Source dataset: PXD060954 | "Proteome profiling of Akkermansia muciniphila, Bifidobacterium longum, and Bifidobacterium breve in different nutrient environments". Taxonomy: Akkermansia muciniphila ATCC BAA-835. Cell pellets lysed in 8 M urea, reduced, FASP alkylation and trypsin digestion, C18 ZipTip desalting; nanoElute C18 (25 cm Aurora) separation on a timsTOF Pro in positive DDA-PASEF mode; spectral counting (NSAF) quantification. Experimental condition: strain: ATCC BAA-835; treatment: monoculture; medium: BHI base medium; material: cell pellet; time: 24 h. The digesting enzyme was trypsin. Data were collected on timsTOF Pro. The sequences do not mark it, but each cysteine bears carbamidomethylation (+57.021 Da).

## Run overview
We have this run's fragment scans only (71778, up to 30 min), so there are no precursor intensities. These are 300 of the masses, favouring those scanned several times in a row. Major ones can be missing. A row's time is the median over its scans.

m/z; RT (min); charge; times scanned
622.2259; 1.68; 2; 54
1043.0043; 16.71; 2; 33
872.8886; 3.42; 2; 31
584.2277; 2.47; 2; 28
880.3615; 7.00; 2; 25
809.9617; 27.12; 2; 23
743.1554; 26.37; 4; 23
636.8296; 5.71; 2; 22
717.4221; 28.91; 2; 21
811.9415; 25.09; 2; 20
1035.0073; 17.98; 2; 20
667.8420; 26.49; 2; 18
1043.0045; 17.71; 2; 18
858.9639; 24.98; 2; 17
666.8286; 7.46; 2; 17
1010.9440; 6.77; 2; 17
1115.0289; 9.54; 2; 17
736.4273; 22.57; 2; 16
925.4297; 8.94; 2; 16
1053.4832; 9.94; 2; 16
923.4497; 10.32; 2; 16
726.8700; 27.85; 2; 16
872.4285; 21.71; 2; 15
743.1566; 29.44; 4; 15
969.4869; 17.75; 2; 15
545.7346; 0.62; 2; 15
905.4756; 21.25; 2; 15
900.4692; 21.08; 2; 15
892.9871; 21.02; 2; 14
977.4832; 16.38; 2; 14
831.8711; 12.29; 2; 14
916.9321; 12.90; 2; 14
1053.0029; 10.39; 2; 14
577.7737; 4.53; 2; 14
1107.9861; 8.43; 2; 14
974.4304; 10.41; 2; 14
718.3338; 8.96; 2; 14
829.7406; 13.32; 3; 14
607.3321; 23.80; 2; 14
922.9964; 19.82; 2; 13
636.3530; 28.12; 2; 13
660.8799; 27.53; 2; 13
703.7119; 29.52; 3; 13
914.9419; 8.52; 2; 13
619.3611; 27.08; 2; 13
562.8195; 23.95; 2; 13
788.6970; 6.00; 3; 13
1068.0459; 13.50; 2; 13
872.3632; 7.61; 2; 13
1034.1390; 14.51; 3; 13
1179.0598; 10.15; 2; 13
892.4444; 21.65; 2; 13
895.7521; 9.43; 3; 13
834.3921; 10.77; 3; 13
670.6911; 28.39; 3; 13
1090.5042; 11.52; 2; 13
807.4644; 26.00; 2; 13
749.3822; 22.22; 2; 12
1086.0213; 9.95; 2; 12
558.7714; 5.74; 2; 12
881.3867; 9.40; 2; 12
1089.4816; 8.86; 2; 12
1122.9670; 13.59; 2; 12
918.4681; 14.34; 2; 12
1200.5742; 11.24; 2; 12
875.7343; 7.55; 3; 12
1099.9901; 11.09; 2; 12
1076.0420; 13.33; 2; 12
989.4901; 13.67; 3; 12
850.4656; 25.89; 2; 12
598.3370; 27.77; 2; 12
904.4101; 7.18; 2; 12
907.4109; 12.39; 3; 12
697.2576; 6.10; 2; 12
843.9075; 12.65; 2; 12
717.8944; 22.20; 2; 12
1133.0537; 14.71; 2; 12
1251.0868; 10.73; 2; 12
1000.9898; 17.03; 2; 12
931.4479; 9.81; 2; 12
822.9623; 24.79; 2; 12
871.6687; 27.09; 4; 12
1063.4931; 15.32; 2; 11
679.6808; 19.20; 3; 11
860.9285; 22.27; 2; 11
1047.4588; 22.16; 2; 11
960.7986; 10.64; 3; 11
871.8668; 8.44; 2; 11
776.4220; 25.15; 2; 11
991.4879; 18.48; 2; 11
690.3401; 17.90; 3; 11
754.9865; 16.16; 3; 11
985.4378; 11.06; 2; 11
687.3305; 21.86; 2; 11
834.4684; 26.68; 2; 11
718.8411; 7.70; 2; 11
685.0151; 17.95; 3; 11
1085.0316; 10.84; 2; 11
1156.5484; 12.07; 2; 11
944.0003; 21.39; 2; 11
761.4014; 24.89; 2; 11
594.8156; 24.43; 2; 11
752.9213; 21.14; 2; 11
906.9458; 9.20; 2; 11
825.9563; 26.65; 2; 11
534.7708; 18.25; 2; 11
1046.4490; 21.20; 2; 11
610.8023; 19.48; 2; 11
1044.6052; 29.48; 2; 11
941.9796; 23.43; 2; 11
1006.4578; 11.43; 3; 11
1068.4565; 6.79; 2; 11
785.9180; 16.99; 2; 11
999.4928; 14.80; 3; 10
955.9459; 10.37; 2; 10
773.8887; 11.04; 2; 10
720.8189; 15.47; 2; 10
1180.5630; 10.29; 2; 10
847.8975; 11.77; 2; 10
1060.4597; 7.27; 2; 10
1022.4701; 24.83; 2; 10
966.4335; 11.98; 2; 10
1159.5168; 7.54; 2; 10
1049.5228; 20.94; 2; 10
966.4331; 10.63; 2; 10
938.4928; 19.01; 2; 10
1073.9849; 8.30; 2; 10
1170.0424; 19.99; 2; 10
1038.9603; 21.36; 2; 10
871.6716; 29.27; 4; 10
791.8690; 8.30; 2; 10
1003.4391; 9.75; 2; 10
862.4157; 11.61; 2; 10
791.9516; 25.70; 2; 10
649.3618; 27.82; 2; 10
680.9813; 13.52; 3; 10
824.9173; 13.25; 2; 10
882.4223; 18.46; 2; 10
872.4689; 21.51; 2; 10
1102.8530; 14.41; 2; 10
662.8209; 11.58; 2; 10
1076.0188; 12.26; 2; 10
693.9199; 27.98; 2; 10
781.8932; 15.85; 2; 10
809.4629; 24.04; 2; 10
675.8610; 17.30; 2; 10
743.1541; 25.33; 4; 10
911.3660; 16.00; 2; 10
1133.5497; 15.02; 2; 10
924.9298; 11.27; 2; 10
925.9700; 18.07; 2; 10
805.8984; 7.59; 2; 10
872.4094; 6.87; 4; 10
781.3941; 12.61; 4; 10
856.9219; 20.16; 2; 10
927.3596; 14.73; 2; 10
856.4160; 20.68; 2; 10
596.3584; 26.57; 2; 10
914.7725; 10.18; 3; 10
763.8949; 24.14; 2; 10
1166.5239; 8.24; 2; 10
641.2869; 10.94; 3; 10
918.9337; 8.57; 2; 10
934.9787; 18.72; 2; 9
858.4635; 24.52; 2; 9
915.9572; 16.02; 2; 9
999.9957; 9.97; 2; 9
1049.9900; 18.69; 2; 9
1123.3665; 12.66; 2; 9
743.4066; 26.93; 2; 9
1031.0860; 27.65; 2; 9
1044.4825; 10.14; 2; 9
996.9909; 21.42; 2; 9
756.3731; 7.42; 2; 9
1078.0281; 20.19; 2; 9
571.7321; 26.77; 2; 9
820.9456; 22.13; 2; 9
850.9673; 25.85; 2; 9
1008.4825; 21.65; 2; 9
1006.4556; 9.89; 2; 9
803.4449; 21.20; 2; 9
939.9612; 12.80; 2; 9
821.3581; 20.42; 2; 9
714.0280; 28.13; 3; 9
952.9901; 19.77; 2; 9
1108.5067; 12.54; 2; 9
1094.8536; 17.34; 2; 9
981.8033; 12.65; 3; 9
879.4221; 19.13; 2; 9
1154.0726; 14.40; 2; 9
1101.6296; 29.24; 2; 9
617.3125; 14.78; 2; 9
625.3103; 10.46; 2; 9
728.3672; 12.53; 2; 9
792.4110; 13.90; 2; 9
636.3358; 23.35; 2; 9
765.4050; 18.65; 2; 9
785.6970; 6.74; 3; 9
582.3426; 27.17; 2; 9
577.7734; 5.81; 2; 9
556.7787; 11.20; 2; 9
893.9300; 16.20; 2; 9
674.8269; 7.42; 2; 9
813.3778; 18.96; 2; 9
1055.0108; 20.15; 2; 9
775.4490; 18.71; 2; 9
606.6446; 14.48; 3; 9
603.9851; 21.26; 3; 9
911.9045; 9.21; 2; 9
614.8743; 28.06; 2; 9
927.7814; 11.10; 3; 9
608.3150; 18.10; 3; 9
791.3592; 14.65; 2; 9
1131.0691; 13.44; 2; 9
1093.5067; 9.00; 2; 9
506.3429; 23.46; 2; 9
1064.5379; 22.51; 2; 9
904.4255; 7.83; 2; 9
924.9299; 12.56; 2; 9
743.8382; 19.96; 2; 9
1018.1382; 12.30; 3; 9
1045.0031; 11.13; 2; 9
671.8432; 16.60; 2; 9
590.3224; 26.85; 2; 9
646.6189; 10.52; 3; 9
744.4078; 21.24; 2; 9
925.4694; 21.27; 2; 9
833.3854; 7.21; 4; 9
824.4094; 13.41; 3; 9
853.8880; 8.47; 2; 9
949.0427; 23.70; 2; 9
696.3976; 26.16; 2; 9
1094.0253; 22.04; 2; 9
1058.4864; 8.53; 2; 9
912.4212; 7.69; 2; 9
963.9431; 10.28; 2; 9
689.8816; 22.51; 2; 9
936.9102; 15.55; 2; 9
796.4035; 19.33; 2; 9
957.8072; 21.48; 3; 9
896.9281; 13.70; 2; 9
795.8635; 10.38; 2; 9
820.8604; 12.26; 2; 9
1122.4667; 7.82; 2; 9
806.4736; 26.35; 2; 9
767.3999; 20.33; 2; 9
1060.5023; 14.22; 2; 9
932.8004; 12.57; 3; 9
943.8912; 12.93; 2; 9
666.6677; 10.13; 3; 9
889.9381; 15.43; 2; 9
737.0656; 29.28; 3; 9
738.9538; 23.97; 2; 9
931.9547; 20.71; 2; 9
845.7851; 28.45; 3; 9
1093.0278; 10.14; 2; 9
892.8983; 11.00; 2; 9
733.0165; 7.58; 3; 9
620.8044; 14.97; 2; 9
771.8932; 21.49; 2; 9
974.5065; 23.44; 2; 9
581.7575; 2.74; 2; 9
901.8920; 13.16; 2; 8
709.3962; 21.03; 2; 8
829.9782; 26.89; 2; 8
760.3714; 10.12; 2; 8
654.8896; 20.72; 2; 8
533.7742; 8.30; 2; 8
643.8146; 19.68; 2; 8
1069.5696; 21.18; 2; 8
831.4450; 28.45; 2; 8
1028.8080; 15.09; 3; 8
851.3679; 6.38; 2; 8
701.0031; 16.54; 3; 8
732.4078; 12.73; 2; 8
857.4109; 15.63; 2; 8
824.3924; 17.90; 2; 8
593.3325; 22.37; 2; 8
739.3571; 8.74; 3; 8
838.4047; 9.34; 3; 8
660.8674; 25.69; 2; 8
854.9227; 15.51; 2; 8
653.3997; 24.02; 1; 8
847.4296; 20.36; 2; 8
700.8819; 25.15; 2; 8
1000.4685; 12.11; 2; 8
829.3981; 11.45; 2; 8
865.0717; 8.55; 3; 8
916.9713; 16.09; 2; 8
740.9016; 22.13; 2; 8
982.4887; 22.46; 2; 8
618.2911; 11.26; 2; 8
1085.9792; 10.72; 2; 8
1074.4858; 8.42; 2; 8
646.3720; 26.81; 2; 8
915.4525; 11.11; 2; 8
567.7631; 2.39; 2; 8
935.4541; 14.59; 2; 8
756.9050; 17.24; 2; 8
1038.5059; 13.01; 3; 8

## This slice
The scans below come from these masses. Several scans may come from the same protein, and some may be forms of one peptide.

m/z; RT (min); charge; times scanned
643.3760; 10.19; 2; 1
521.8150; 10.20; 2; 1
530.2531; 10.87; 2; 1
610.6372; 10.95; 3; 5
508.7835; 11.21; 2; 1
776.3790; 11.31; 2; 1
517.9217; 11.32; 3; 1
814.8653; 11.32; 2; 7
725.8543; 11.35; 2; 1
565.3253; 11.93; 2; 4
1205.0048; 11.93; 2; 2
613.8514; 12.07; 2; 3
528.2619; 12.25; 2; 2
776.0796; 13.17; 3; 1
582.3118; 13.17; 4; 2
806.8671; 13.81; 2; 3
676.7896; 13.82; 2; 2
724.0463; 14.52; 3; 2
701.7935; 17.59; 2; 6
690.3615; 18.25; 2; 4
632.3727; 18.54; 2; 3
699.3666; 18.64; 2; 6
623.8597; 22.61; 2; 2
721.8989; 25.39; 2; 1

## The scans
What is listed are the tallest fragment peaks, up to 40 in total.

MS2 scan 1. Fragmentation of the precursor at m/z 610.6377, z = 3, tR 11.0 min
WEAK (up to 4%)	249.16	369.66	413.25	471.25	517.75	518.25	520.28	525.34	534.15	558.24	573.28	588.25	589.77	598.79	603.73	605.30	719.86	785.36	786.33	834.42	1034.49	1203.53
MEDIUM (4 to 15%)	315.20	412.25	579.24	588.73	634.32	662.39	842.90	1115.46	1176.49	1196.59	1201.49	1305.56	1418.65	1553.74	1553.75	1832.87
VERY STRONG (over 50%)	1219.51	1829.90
Fragment ions: 1829.90 (prec), 1553.75 (y14), 1196.59 (y11), 1305.56 (b11), 1418.65 (b12), 412.25 (y4), 662.39 (y6), 315.20 (y3), 634.32 (b5), 598.79 (y11++), 249.16 (a2), 719.86 (y13++), 520.28 (b4), 525.34 (y5)
Putative peptide: YLDKNPGGYCHIPPAK
Probability: 99%
Other candidates: -

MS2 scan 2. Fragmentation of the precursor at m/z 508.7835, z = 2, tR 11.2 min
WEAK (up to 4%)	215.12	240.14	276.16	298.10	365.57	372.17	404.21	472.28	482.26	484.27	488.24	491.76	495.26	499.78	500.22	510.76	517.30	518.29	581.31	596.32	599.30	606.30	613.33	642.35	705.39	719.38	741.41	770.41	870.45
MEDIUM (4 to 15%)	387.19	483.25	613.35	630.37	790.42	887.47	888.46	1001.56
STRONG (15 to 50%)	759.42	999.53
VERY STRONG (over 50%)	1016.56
Fragment ions: 1016.56 (prec), 759.42 (y6), 613.35 (b5), 888.46 (y7), 630.37 (y5), 387.19 (b3), 483.25 (b4-NH3), 870.45 (b7), 276.16 (y2), 484.27 (ELIQ internal), 741.41 (b6), 499.78 (prec-H2O++), 517.30 (y4), 404.21 (y3), 240.14 (b2-H2O), 372.17 (EEL internal), 596.32 (b5-NH3), 482.26 (b4-H2O)
Putative peptide: KEELIQEK
Probability: 99%
Other candidates: -

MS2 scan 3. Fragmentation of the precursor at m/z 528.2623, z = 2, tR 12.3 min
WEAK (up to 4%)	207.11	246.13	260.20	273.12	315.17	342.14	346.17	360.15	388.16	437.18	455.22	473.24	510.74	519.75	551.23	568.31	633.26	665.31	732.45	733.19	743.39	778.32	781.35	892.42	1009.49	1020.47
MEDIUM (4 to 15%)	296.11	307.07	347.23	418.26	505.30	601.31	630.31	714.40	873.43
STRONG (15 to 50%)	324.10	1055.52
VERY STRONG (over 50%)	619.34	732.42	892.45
Fragment ions: 732.42 (y7), 619.34 (y6), 892.45 (y8), 1055.52 (prec), 324.10 (b2), 505.30 (y5), 296.11 (a2), 347.23 (y3), 418.26 (y4), 437.18 (b3), 360.15 (NSAS internal), 388.16 (CIN internal), 273.12 (NSA internal), 519.75 (prec-NH3++), 260.20 (y2), 778.32 (b7-H2O), 551.23 (b4), 315.17 (INS internal)
Putative peptide: YCINSASLK
Probability: 99%
Other candidates: -

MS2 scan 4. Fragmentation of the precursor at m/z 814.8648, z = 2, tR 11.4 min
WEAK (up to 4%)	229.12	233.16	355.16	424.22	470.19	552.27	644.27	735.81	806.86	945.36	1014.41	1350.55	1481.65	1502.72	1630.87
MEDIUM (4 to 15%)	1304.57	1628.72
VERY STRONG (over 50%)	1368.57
Fragment ions: 1368.57 (y12), 1628.72 (prec), 1304.57 (y12-CH4SO), 233.16 (a2), 1481.65 (y13), 1350.55 (y12-H2O), 1014.41 (y9), 552.27 (y5), 424.22 (y4), 355.16 (PEQ internal), 470.19 (PEQD internal)
Putative peptide: FIPEQDM[+15.9949]EAQGYGK
Probability: 90%
Other candidates: -

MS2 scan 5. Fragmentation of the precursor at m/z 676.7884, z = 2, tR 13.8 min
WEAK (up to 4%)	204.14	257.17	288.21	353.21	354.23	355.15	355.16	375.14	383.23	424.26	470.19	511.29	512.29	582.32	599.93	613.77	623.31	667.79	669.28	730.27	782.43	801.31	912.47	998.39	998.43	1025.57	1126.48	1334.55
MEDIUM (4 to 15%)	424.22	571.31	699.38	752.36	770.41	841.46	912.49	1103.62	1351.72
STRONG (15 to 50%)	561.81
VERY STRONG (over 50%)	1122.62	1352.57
Fragment ions: 1352.57 (prec), 752.36 (y7), 424.22 (y4), 623.31 (y6), 470.19 (b4), 998.43 (y9), 730.27 (b6), 667.79 (prec-H2O++), 1126.48 (y10), 801.31 (b7), 204.14 (y2), 355.16 (b3)
Putative peptide: PEQDMEAQGYGK
Probability: 90%
Other candidates: -

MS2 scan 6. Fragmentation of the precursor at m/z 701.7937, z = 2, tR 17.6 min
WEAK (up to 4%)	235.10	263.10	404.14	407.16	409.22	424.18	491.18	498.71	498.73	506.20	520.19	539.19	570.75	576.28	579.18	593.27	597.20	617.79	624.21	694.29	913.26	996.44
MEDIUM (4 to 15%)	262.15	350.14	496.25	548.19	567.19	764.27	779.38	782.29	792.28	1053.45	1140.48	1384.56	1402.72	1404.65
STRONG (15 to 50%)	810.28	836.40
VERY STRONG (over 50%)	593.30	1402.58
Fragment ions: 593.30 (y5), 1402.58 (prec), 836.40 (y7), 810.28 (b7), 782.29 (a7), 779.38 (y6), 350.14 (b3), 1140.48 (y10), 567.19 (b5), 262.15 (y2), 1053.45 (y9), 792.28 (b7-H2O), 496.25 (y4), 624.21 (b6), 263.10 (b2), 407.16 (b4), 570.75 (y10++), 576.28 (y5-NH3), 235.10 (a2), 996.44 (y8), 539.19 (a5), 498.73 (y8++), 409.22 (y3)
Putative peptide: FDSGCGWPSFSR
Probability: 99%
Other candidates: -

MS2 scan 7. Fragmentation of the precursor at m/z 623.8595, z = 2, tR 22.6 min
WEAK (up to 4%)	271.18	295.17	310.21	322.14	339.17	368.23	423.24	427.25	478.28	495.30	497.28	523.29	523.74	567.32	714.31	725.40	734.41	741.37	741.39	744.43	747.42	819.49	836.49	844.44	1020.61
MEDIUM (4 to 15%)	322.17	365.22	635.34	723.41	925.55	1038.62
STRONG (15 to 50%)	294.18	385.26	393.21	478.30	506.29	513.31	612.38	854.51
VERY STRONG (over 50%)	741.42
Fragment ions: 741.42 (y6), 393.21 (b4), 854.51 (y7), 612.38 (y5), 385.26 (y3), 513.31 (y4), 294.18 (a3), 478.30 (a5), 506.29 (b5), 365.22 (a4), 635.34 (b6), 925.55 (y8), 322.17 (b3), 723.41 (y6-H2O), 1038.62 (y9), 368.23 (y3-NH3), 836.49 (y7-H2O), 495.30 (y4-H2O), 1020.61 (y9-H2O), 271.18 (y2-NH3), 844.44 (b8-H2O), 734.41 (b7)
Putative peptide: [-17.0265]-QPLAIEVQPLR
Probability: 99%
Other candidates: -

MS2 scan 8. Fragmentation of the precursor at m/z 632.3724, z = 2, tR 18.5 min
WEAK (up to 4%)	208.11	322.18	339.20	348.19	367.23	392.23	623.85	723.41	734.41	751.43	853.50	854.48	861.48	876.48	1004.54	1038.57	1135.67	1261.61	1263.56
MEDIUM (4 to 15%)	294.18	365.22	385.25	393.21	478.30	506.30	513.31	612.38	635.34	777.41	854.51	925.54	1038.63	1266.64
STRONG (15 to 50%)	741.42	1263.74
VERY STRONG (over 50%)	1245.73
Against scan 7, the neutral mass is about 17.03 Da heavier. Recurring here: that scan's y3, y4, y5, y6, y7, y8 and y9. Shifted by that mass: that scan's b3 to 339.20, b7 to 751.43.
Fragment ions: 741.42 (y6), 1263.74 (prec), 393.21 (b4-NH3), 854.51 (y7), 612.38 (y5), 513.31 (y4), 385.25 (y3), 635.34 (b6-NH3), 925.54 (y8), 506.30 (b5-NH3), 1038.63 (y9), 322.18 (b3-NH3), 339.20 (b3), 734.41 (b7-NH3), 723.41 (y6-H2O), 392.23 (b4-H2O), 1135.67 (y10), 208.11 (b2-H2O), 861.48 (b8-H2O), 751.43 (b7)
Putative peptide: QPLAIEVQPLR
Probability: 99%
Other candidates: -

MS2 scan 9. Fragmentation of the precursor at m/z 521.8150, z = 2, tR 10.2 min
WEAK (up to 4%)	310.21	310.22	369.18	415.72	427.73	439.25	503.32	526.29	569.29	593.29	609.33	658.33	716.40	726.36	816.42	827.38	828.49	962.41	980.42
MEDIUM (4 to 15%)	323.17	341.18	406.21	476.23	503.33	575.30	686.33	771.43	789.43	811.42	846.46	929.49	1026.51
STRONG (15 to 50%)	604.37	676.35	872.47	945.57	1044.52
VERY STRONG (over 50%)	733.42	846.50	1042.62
Fragment ions: 1042.62 (prec), 846.50 (y7), 733.42 (y6), 945.57 (y8), 604.37 (y5), 503.33 (y4), 310.21 (b3), 609.33 (b6-H2O), 439.25 (b4), 828.49 (y7-H2O), 716.40 (y6-NH3)
Putative peptide: PVIETSLKR
Probability: 99%
Other candidates: -

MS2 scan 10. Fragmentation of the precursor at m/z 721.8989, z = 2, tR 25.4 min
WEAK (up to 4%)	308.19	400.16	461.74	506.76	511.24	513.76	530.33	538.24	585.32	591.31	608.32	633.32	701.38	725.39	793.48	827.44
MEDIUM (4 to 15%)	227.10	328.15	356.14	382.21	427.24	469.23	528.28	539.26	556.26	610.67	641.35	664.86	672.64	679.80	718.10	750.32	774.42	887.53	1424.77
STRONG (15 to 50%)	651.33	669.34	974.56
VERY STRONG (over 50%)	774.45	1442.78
Fragment ions: 1442.78 (prec), 774.45 (y6), 651.33 (b6-H2O), 974.56 (y8), 669.34 (b6), 469.23 (b4), 356.14 (b3), 887.53 (y7), 227.10 (b2), 556.26 (b5), 328.15 (a3), 641.35 (a6), 664.86 (y11-NH3++), 538.24 (b5-H2O), 530.33 (y4)
Putative peptide: PEELSLPFLLER
Probability: 99%
Other candidates: -

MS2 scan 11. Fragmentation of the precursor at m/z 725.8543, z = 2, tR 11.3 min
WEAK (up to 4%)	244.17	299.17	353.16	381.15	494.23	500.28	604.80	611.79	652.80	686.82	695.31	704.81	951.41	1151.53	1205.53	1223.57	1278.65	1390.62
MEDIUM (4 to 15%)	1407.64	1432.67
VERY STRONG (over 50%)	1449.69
Fragment ions: 381.15 (b4), 1278.65 (y12), 494.23 (b5), 353.16 (a4), 244.17 (y2), 652.80 (b13++)
Putative peptide: GDAHLGHVFTDGPK
Probability: 85%
Other candidates: other [15%]

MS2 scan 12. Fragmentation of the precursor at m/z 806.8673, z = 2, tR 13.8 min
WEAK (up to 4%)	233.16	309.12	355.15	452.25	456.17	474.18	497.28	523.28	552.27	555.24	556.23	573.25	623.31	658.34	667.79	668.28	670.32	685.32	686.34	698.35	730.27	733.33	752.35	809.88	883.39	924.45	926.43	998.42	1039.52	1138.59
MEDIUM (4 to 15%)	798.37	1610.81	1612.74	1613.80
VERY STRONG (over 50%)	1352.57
Relative to scan 4, this peptide measures about 15.99 Da lighter. Recurring here: that scan's y5. Shifted by that mass: scan 4's y9 to 998.42, y12 to 1352.57.
Fragment ions: 1352.57 (y12), 233.16 (a2), 668.28 (y12-NH3++), 998.42 (y9), 667.79 (y12-H2O++), 552.27 (y5), 555.24 (y10-NH3++), 733.33 (y13++), 730.27 (PEQDME internal), 623.31 (y6), 752.35 (y7), 883.39 (y8)
Putative peptide: FIPEQDMEAQGYGK
Probability: 99%
Other candidates: -
Apparently also in the isolation window: ESQEVLQQM[+15.9949]ASAFK, 2+, precursor 806.38. Ions: 452.25 (y4), 474.18 (b4), 523.28 (y5), 573.25 (b5), 670.32 (y6), 926.43 (y8), 1039.52 (y9), 1138.59 (y10)

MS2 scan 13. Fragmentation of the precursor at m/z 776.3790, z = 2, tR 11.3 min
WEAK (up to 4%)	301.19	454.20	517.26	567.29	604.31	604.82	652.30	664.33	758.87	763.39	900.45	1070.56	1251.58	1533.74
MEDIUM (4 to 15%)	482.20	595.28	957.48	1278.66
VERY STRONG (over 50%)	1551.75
Against scan 11, the neutral mass is about 101.05 Da heavier. Recurring here: that scan's y12. Moved by the same mass: scan 11's b4 to 482.20 (b5 here), b5 to 595.28 (b6 here).
Fragment ions: 1551.75 (prec), 595.28 (b6), 957.48 (y9), 482.20 (b5), 1278.66 (y12), 664.33 (y6), 1070.56 (y10), 301.19 (y3), 454.20 (a5), 567.29 (a6), 517.26 (y5), 604.31 (y11++), 652.30 (b7), 763.39 (y7), 1251.58 (b12), 900.45 (y8)
Putative peptide: TGDAHLGHVFTDGPK
Probability: 99%
Other candidates: -

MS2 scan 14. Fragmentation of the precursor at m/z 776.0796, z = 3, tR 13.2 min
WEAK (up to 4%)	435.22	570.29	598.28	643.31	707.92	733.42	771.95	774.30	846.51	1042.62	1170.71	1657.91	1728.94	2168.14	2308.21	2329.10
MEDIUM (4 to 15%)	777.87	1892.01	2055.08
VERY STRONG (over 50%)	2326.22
Fragment ions: 2326.22 (prec), 2055.08 (y17), 1892.01 (y16), 1042.62 (y9), 2168.14 (y18), 1657.91 (y14), 1728.94 (y15), 733.42 (y6), 570.29 (a5), 771.95 (y13++), 846.51 (y7), 598.28 (b5), 1170.71 (y10), 435.22 (b4)
Putative peptide: TGIYYADEKDKPVIETSLKR
Probability: 99%
Other candidates: -

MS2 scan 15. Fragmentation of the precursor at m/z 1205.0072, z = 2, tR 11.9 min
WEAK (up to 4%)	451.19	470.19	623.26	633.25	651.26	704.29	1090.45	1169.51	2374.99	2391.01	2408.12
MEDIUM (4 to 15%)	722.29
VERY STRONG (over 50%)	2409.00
Fragment ions: 2409.00 (prec), 722.29 (b7), 651.26 (b6), 633.25 (b6-H2O), 704.29 (b7-H2O), 451.19 (y4), 470.19 (b5-H2O), 1169.51 (y10), 623.26 (a6)
Putative peptide: ETEAGYAN[+0.9840]GSTASPTYEEVCSGK
Probability: 35%
Other candidates: ETEAGYANGSTASPTYEEVCSGK via the M+1 peak [20%]; other [45%]
Either deamidation, or the instrument picked a heavier isotope.

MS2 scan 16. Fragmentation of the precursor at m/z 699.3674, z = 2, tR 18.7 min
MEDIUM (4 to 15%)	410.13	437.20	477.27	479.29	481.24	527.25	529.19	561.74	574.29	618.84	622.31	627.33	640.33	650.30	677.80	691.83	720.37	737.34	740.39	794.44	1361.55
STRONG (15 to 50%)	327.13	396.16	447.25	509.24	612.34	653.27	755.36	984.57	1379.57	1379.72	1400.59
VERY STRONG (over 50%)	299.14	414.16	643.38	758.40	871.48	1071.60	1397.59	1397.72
Fragment ions: 299.14 (a2), 758.40 (y7), 871.48 (y8), 643.38 (y6), 1397.72 (prec), 1071.60 (y10), 414.16 (b3), 509.24 (b4-H2O), 396.16 (b3-H2O), 327.13 (b2), 612.34 (a5), 984.57 (y9), 447.25 (y4), 755.36 (b6), 527.25 (b4), 640.33 (b5), 740.39 (y7-H2O), 737.34 (b6-H2O)
Putative peptide: YYSIIDPVSVNK
Probability: 99%
Other candidates: -

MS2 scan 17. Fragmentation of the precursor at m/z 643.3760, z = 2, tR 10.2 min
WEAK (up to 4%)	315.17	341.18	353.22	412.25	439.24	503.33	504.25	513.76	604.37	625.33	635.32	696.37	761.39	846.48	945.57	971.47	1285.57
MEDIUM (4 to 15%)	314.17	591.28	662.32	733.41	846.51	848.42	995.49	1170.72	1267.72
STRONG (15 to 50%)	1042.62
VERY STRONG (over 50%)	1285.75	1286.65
Compared with scan 9, the neutral mass is about 243.12 Da heavier. The peaks in common include that scan's y4, y5, y6, y7 and y8.
Fragment ions: 1285.75 (prec), 1042.62 (y9), 846.51 (y7), 733.41 (y6), 1170.72 (y10), 604.37 (y5), 945.57 (y8), 341.18 (b3), 503.33 (y4)
Putative peptide: DKPVIETSLKR
Probability: 99%
Other candidates: -
Apparently also in the isolation window: KYFSVASGGGTGR, 2+, precursor 643.83. Ions: 504.25 (y6), 591.28 (y7), 625.33 (b5), 662.32 (y8), 696.37 (b6), 761.39 (y9), 848.42 (y10), 995.49 (y11)

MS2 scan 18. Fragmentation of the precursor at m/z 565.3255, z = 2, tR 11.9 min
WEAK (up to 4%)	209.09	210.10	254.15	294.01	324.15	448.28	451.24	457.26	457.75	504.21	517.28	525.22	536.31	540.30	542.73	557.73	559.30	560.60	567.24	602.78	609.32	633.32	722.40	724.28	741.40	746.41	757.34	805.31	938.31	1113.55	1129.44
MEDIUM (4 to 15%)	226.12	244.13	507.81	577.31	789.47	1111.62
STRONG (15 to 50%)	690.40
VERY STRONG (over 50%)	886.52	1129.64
Compared with scan 17, this peptide measures about 156.10 Da lighter. Moved by the same mass: scan 17's y5 to 448.28 (y4 here), y6 to 577.31 (y5 here), y7 to 690.40 (y6 here), y8 to 789.47 (y7 here), y9 to 886.52 (y8 here).
Fragment ions: 1129.64 (prec), 886.52 (y8), 690.40 (y6), 577.31 (y5), 789.47 (y7), 507.81 (y9++), 226.12 (b2-H2O), 244.13 (b2), 559.30 (y5-H2O), 324.15 (b3-NH3), 448.28 (y4), 536.31 (b5-NH3)
Putative peptide: DKPVIETSLK
Probability: 99%
Other candidates: -

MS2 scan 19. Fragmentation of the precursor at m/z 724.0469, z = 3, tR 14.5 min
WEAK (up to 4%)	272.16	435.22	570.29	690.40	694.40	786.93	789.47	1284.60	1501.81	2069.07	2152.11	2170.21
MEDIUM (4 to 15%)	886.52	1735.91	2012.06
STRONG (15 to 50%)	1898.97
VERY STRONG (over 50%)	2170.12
Against scan 14, the neutral mass is about 156.10 Da lighter. Recurring here: that scan's b4. Shifted by that mass: that scan's y7 to 690.40 (y6 here), y9 to 886.52 (y8 here), y14 to 1501.81 (y13 here), y16 to 1735.91 (y15 here), y17 to 1898.97 (y16 here).
Fragment ions: 2170.12 (prec), 1898.97 (y16), 1735.91 (y15), 886.52 (y8), 2012.06 (y17), 2069.07 (y18), 786.93 (y14++), 1284.60 (b11), 1501.81 (y13), 435.22 (b4), 272.16 (b3), 789.47 (y7), 690.40 (y6)
Putative peptide: TGIYYADEKDKPVIETSLK
Probability: 99%
Other candidates: -

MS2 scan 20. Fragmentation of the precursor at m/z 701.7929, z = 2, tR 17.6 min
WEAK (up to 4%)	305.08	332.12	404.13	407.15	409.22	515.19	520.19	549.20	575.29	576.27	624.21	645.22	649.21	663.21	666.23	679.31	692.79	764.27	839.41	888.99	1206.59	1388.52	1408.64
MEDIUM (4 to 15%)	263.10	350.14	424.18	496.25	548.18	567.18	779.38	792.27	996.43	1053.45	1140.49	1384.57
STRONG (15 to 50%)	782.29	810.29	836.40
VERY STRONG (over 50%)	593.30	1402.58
Same precursor as scan 6 and at about the same time. The peaks in common include scan 6's y3, y4, y5, y6, y7, y8, y9 and y10.
Fragment ions: 593.30 (y5), 1402.58 (prec), 836.40 (y7), 810.29 (b7), 782.29 (a7), 1140.49 (y10), 779.38 (y6), 1053.45 (y9), 792.27 (b7-H2O), 996.43 (y8), 496.25 (y4), 567.18 (b5), 350.14 (b3), 263.10 (b2), 576.27 (y5-NH3), 332.12 (b3-H2O), 692.79 (prec-H2O++), 407.15 (b4), 624.21 (b6), 575.29 (y5-H2O), 409.22 (y3)
Putative peptide: FDSGCGWPSFSR
Probability: 99%
Other candidates: -

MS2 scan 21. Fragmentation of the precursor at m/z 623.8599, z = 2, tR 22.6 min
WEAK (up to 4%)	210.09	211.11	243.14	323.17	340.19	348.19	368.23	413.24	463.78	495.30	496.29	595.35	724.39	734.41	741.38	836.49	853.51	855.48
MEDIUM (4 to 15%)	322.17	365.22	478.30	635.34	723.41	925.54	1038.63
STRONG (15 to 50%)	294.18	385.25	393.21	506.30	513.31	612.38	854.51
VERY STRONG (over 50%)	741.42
The same precursor as scan 7 and at about the same time. The peaks in common include scan 7's b7, y3, y4, y5, y6, y7, y8 and y9.
Fragment ions: 741.42 (y6), 393.21 (b4), 854.51 (y7), 612.38 (y5), 513.31 (y4), 294.18 (a3), 385.25 (y3), 506.30 (b5), 365.22 (a4), 322.17 (b3), 478.30 (a5), 635.34 (b6), 925.54 (y8), 723.41 (y6-H2O), 1038.63 (y9), 734.41 (b7), 836.49 (y7-H2O), 595.35 (y5-NH3), 413.24 (AIEV internal), 496.29 (y4-NH3), 495.30 (y4-H2O)
Putative peptide: [-17.0265]-QPLAIEVQPLR
Probability: 99%
Other candidates: -

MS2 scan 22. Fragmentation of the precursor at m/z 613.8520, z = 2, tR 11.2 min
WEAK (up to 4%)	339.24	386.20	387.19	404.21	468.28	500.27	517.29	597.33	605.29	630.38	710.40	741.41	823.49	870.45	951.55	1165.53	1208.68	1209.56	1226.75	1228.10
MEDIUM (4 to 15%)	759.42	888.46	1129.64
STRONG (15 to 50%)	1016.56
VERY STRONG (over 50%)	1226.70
Against scan 2, the neutral mass is about 210.14 Da heavier. Shared peaks include that scan's y3, y4, y5, y6 and y7. Shifted by that mass: scan 2's b3 to 597.33 (b5 here), b5 to 823.49 (b7 here), b6 to 951.55 (b8 here).
Fragment ions: 1226.70 (prec), 1016.56 (y8), 888.46 (y7), 1129.64 (y9), 759.42 (y6), 823.49 (b7), 517.29 (y4), 404.21 (y3), 630.38 (y5), 387.19 (y3-NH3), 468.28 (b4), 870.45 (y7-H2O), 710.40 (b6), 386.20 (y3-H2O), 500.27 (y4-NH3), 951.55 (b8), 339.24 (b3), 741.41 (y6-H2O), 597.33 (b5)
Putative peptide: PIKEELIQEK
Probability: 99%
Other candidates: -

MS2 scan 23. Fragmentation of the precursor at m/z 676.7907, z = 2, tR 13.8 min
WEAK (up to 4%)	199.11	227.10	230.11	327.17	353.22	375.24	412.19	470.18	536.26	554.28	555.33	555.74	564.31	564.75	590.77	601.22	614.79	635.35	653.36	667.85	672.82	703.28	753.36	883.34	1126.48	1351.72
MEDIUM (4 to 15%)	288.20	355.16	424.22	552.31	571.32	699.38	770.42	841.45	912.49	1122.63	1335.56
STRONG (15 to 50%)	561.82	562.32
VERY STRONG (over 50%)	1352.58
The same precursor as scan 5 and at about the same time. Recurring here: that scan's b3, b4, y4 and y10.
Fragment ions: 1352.58 (prec), 424.22 (y4), 355.16 (b3), 227.10 (b2), 1126.48 (y10), 601.22 (b5), 470.18 (b4), 327.17 (a3), 199.11 (a2)
Putative peptide: PEQDMEAQGYGK
Probability: 75%
Other candidates: other [25%]

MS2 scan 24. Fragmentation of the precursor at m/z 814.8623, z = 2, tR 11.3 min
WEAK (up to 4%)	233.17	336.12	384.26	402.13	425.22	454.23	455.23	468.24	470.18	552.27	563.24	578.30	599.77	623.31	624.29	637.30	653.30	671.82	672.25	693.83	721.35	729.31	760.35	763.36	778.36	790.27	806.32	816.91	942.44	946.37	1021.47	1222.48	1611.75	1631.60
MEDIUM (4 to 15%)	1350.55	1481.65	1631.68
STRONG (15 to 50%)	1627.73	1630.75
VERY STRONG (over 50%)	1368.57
Fragment ions: 1368.57 (y12), 1350.55 (y12-H2O), 1481.65 (y13), 233.17 (a2), 623.31 (y6), 563.24 (y10-NH3++), 468.24 (IPEQ internal)
Putative peptide: FIPEQDM[+15.9949]EAQGYGK
Probability: 60%
Other candidates: other [40%]

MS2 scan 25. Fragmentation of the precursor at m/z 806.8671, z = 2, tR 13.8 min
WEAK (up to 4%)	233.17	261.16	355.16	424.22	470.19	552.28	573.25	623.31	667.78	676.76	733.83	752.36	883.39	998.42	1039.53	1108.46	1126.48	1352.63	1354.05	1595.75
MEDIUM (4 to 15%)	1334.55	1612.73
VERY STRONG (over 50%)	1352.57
The same precursor as scan 12 and at about the same time. The peaks in common include scan 12's y5, y6, y7, y8, y9 and y12.
Fragment ions: 1352.57 (y12), 1612.73 (prec), 1334.55 (y12-H2O), 1126.48 (y10), 667.78 (y12-H2O++), 470.19 (PEQD internal), 998.42 (y9), 623.31 (y6), 233.17 (a2), 883.39 (y8), 424.22 (y4), 752.36 (y7), 1108.46 (y10-H2O), 261.16 (b2), 552.28 (y5), 355.16 (PEQ internal)
Putative peptide: FIPEQDMEAQGYGK
Probability: 99%
Other candidates: -

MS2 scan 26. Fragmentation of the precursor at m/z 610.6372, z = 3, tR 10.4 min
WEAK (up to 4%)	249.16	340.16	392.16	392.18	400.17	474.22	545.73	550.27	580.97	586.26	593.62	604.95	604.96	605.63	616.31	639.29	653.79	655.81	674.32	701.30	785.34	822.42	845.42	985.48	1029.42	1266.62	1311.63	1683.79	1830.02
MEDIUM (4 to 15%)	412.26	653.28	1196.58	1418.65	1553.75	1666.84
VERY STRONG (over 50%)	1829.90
The same precursor as scan 1. Shared peaks include that scan's b12, y4, y11 and y14.
Fragment ions: 1829.90 (prec), 1553.75 (y14), 412.26 (y4), 1666.84 (y15), 1196.58 (y11), 1418.65 (b12), 653.28 (b11++), 1683.79 (b15), 655.81 (y12++), 822.42 (y7), 249.16 (a2), 550.27 (y10++), 616.31 (b5-H2O), 985.48 (y8), 392.18 (b3), 845.42 (b8), 701.30 (b12-NH3++), 604.96 (prec-NH3+++)
Putative peptide: YLDKNPGGYCHIPPAK
Probability: 99%
Other candidates: -

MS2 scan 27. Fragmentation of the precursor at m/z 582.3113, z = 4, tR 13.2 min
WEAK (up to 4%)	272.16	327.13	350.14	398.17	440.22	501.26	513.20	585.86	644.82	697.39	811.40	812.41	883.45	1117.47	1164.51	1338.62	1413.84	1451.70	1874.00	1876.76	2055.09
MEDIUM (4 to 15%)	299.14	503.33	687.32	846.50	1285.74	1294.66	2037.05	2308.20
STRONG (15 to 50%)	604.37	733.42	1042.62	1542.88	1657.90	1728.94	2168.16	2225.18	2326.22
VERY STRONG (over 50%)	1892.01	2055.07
Same neutral mass as scan 14, at another charge and at about the same time. Shared peaks include scan 14's y6, y7, y9, y14, y15, y16, y17 and y18.
Fragment ions: 2055.07 (y17), 1892.01 (y16), 1728.94 (y15), 2168.16 (y18), 2225.18 (y19), 2326.22 (prec), 604.37 (y5), 1042.62 (y9), 733.42 (y6), 1542.88 (y13), 1657.90 (y14), 846.50 (y7), 2037.05 (y17-H2O), 503.33 (y4), 1285.74 (y11), 1413.84 (y12), 398.17 (YYA internal), 272.16 (b3), 585.86 (y10++), 1874.00 (y16-H2O), 513.20 (YYAD internal), 350.14 (YAD internal), 501.26 (EKDK internal), 440.22 (IYY internal)
Putative peptide: TGIYYADEKDKPVIETSLKR
Probability: 99%
Other candidates: -

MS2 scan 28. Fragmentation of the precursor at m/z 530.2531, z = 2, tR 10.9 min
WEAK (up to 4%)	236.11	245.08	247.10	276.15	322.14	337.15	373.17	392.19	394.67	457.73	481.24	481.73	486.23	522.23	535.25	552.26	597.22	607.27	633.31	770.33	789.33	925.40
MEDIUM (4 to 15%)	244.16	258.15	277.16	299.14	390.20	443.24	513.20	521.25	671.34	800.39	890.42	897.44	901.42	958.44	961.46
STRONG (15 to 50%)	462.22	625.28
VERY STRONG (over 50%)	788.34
Relative to scan 19, the neutral mass is about 1110.63 Da lighter. Moved by the same mass: that scan's y15 to 625.28 (y5 here), y16 to 788.34 (y6 here), y17 to 901.42 (y7 here), y18 to 958.44 (y8 here).
Fragment ions: 788.34 (y6), 625.28 (y5), 462.22 (y4), 901.42 (y7), 258.15 (y2-H2O), 244.16 (a3), 958.44 (y8), 521.25 (prec-H2O++), 277.16 (IY internal), 513.20 (YYAD internal), 276.15 (y2), 245.08 (DE internal), 373.17 (y3-H2O), 394.67 (y6++), 607.27 (y5-H2O), 770.33 (y6-H2O)
Putative peptide: TGIYYADEK
Probability: 99%
Other candidates: -

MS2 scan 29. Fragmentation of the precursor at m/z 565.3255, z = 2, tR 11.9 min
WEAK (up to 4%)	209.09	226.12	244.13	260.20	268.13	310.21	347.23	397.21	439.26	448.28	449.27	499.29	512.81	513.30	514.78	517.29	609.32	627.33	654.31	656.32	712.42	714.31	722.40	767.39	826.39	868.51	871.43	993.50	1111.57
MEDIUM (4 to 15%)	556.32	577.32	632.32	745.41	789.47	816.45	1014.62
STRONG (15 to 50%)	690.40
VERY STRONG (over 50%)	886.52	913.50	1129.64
Same precursor as scan 18 and at about the same time. Shared peaks include that scan's b2, y4, y5, y6, y7 and y8.
Fragment ions: 886.52 (y8), 1129.64 (prec), 690.40 (y6), 789.47 (y7), 577.32 (y5), 1014.62 (y9), 556.32 (prec-H2O++), 226.12 (b2-H2O), 448.28 (y4), 244.13 (b2), 627.33 (PVIETS internal), 499.29 (y9-NH3++), 868.51 (y8-H2O), 310.21 (PVI internal), 347.23 (y3), 260.20 (y2)
Putative peptide: DKPVIETSLK
Probability: 99%
Other candidates: -

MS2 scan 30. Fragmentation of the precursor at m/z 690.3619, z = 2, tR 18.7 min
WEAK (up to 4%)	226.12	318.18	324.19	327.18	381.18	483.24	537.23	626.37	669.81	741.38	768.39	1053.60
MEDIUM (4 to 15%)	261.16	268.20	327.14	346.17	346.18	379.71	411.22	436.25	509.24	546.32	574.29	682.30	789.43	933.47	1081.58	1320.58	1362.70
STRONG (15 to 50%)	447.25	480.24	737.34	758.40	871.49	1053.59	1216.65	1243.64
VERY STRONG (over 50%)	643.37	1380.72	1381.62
Against scan 16, this peptide measures about 18.01 Da lighter. Recurring here: scan 16's b2, y4, y6, y7 and y8. Moved by the same mass: scan 16's b4 to 509.24, b6 to 737.34, y10 to 1053.60.
Fragment ions: 643.37 (y6), 871.49 (y8), 758.40 (y7), 1216.65 (y11), 737.34 (b6), 447.25 (y4), 411.22 (S[-18.0106]IID internal), 509.24 (b4), 346.17 (YS[-18.0106]I internal), 933.47 (b8), 261.16 (y2), 546.32 (y5), 379.71 (y7++), 327.14 (b2), 436.25 (y8++), 741.38 (y7-NH3), 1053.60 (y10)
Putative peptide: YYS[-18.0106]IIDPVSVNK
Probability: 90%
Other candidates: -

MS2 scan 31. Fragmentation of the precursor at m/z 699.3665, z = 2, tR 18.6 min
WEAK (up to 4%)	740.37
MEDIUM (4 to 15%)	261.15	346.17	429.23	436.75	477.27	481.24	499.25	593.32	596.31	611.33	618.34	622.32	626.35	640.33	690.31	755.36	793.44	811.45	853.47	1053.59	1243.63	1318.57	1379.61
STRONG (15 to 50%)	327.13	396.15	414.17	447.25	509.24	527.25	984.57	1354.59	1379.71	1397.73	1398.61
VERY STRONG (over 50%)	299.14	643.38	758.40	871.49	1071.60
Same precursor as scan 16 and at about the same time. The peaks in common include scan 16's b5, b6, y4, y6, y7, y8, y9 and y10.
Fragment ions: 643.38 (y6), 299.14 (a2), 871.49 (y8), 758.40 (y7), 1071.60 (y10), 414.17 (b3), 396.15 (b3-H2O), 327.13 (b2), 509.24 (b4-H2O), 1397.73 (prec), 447.25 (y4), 527.25 (b4), 984.57 (y9), 499.25 (a4), 755.36 (b6), 622.32 (b5-H2O), 1053.59 (y10-H2O), 640.33 (b5), 261.15 (y2), 626.35 (y6-NH3), 477.27 (YSII internal), 429.23 (SIID internal), 853.47 (y8-H2O)
Putative peptide: YYSIIDPVSVNK
Probability: 99%
Other candidates: -

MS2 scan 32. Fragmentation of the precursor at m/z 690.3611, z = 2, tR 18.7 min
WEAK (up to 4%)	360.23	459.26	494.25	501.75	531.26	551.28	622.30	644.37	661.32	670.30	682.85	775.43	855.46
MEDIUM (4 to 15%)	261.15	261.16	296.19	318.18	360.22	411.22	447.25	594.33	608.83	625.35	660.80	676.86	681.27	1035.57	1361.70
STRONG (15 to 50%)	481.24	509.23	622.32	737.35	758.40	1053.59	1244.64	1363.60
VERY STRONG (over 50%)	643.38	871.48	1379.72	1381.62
The same precursor as scan 30 and at about the same time. The peaks in common include that scan's b4, b6, y2, y4, y6, y7, y8 and y10.
Fragment ions: 1379.72 (prec), 871.48 (y8), 643.38 (y6), 758.40 (y7), 1053.59 (y10), 481.24 (a4), 509.23 (b4), 622.32 (b5), 737.35 (b6), 360.22 (y3), 608.83 (y11++), 261.16 (y2), 296.19 (S[-18.0106]II internal), 411.22 (S[-18.0106]IID internal), 1035.57 (y10-H2O), 594.33 (a5), 447.25 (y4)
Putative peptide: YYS[-18.0106]IIDPVSVNK
Probability: 90%
Other candidates: -

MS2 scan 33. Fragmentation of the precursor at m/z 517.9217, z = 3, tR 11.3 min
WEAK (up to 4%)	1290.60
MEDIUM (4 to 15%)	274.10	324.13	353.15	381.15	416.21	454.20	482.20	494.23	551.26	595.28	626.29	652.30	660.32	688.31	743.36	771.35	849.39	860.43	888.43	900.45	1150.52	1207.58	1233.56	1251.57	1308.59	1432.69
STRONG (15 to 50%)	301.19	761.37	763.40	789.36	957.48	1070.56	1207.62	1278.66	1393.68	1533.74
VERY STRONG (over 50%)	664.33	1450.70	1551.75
Same neutral mass as scan 13, at another charge and at about the same time. The peaks in common include that scan's b12, y3, y6, y7, y8, y9, y10 and y12.
Fragment ions: 1551.75 (prec), 1450.70 (y14), 664.33 (y6), 1393.68 (y13), 789.36 (b8), 1207.62 (y11), 763.40 (y7), 957.48 (y9), 301.19 (y3), 1278.66 (y12), 761.37 (a8), 1070.56 (y10), 1251.57 (b12), 888.43 (b9), 1308.59 (b13), 900.45 (y8), 652.30 (b7), 626.29 (b12++), 771.35 (b8-H2O), 274.10 (b3), 381.15 (GDAH internal), 1432.69 (y14-H2O), 860.43 (a9), 1233.56 (b12-H2O), 454.20 (a5), 482.20 (b5), 324.13 (DAH internal), 416.21 (y4), 595.28 (b6), 1290.60 (b13-H2O)
Putative peptide: TGDAHLGHVFTDGPK
Probability: 99%
Other candidates: -

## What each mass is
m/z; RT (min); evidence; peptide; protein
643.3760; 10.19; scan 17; DKPVIETSLKR; msrB
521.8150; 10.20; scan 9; PVIETSLKR; msrB
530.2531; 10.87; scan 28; TGIYYADEK; msrB
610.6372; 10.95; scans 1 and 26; YLDKNPGGYCHIPPAK; msrB
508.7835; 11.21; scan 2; KEELIQEK; msrB
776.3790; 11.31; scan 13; TGDAHLGHVFTDGPK; msrB
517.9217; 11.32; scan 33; TGDAHLGHVFTDGPK; msrB
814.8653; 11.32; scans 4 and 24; FIPEQDM[+15.9949]EAQGYGK; msrB
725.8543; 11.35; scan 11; GDAHLGHVFTDGPK; msrB
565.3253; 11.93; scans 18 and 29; DKPVIETSLK; msrB
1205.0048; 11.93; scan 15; ETEAGYAN[+0.9840]GSTASPTYEEVCSGK (only a guess); msrB, if the peptide is right
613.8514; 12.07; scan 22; PIKEELIQEK; msrB
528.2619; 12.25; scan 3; YCINSASLK; msrB
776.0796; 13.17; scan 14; TGIYYADEKDKPVIETSLKR; msrB
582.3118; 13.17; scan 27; TGIYYADEKDKPVIETSLKR; msrB
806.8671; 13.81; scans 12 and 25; FIPEQDMEAQGYGK; msrB
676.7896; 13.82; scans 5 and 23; PEQDMEAQGYGK; msrB
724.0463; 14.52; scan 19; TGIYYADEKDKPVIETSLK; msrB
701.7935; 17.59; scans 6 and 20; FDSGCGWPSFSR; msrB
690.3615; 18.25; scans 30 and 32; YYS[-18.0106]IIDPVSVNK; msrB
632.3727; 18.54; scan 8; QPLAIEVQPLR; msrB
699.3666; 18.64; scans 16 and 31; YYSIIDPVSVNK; msrB
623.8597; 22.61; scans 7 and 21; [-17.0265]-QPLAIEVQPLR; msrB
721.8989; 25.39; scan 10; PEELSLPFLLER; msrB

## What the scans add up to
- Scans 1, 2, 3, 4, 5, 6, 7, 8, 9, 10, 11, 12, 13, 14, 16, 17, 18, 19, 20, 21, 22, 25, 26, 27, 28, 29, 30, 31, 32 and 33: 18 peptides of Multifunctional fusion protein (msrB, B2UQK3). These scans cover residues 109-132, 143-162, 169-179, 191-206, 278-299, 315-329 and 336-358 of its 375 residues. Scans 15, 23 and 24 may belong here too.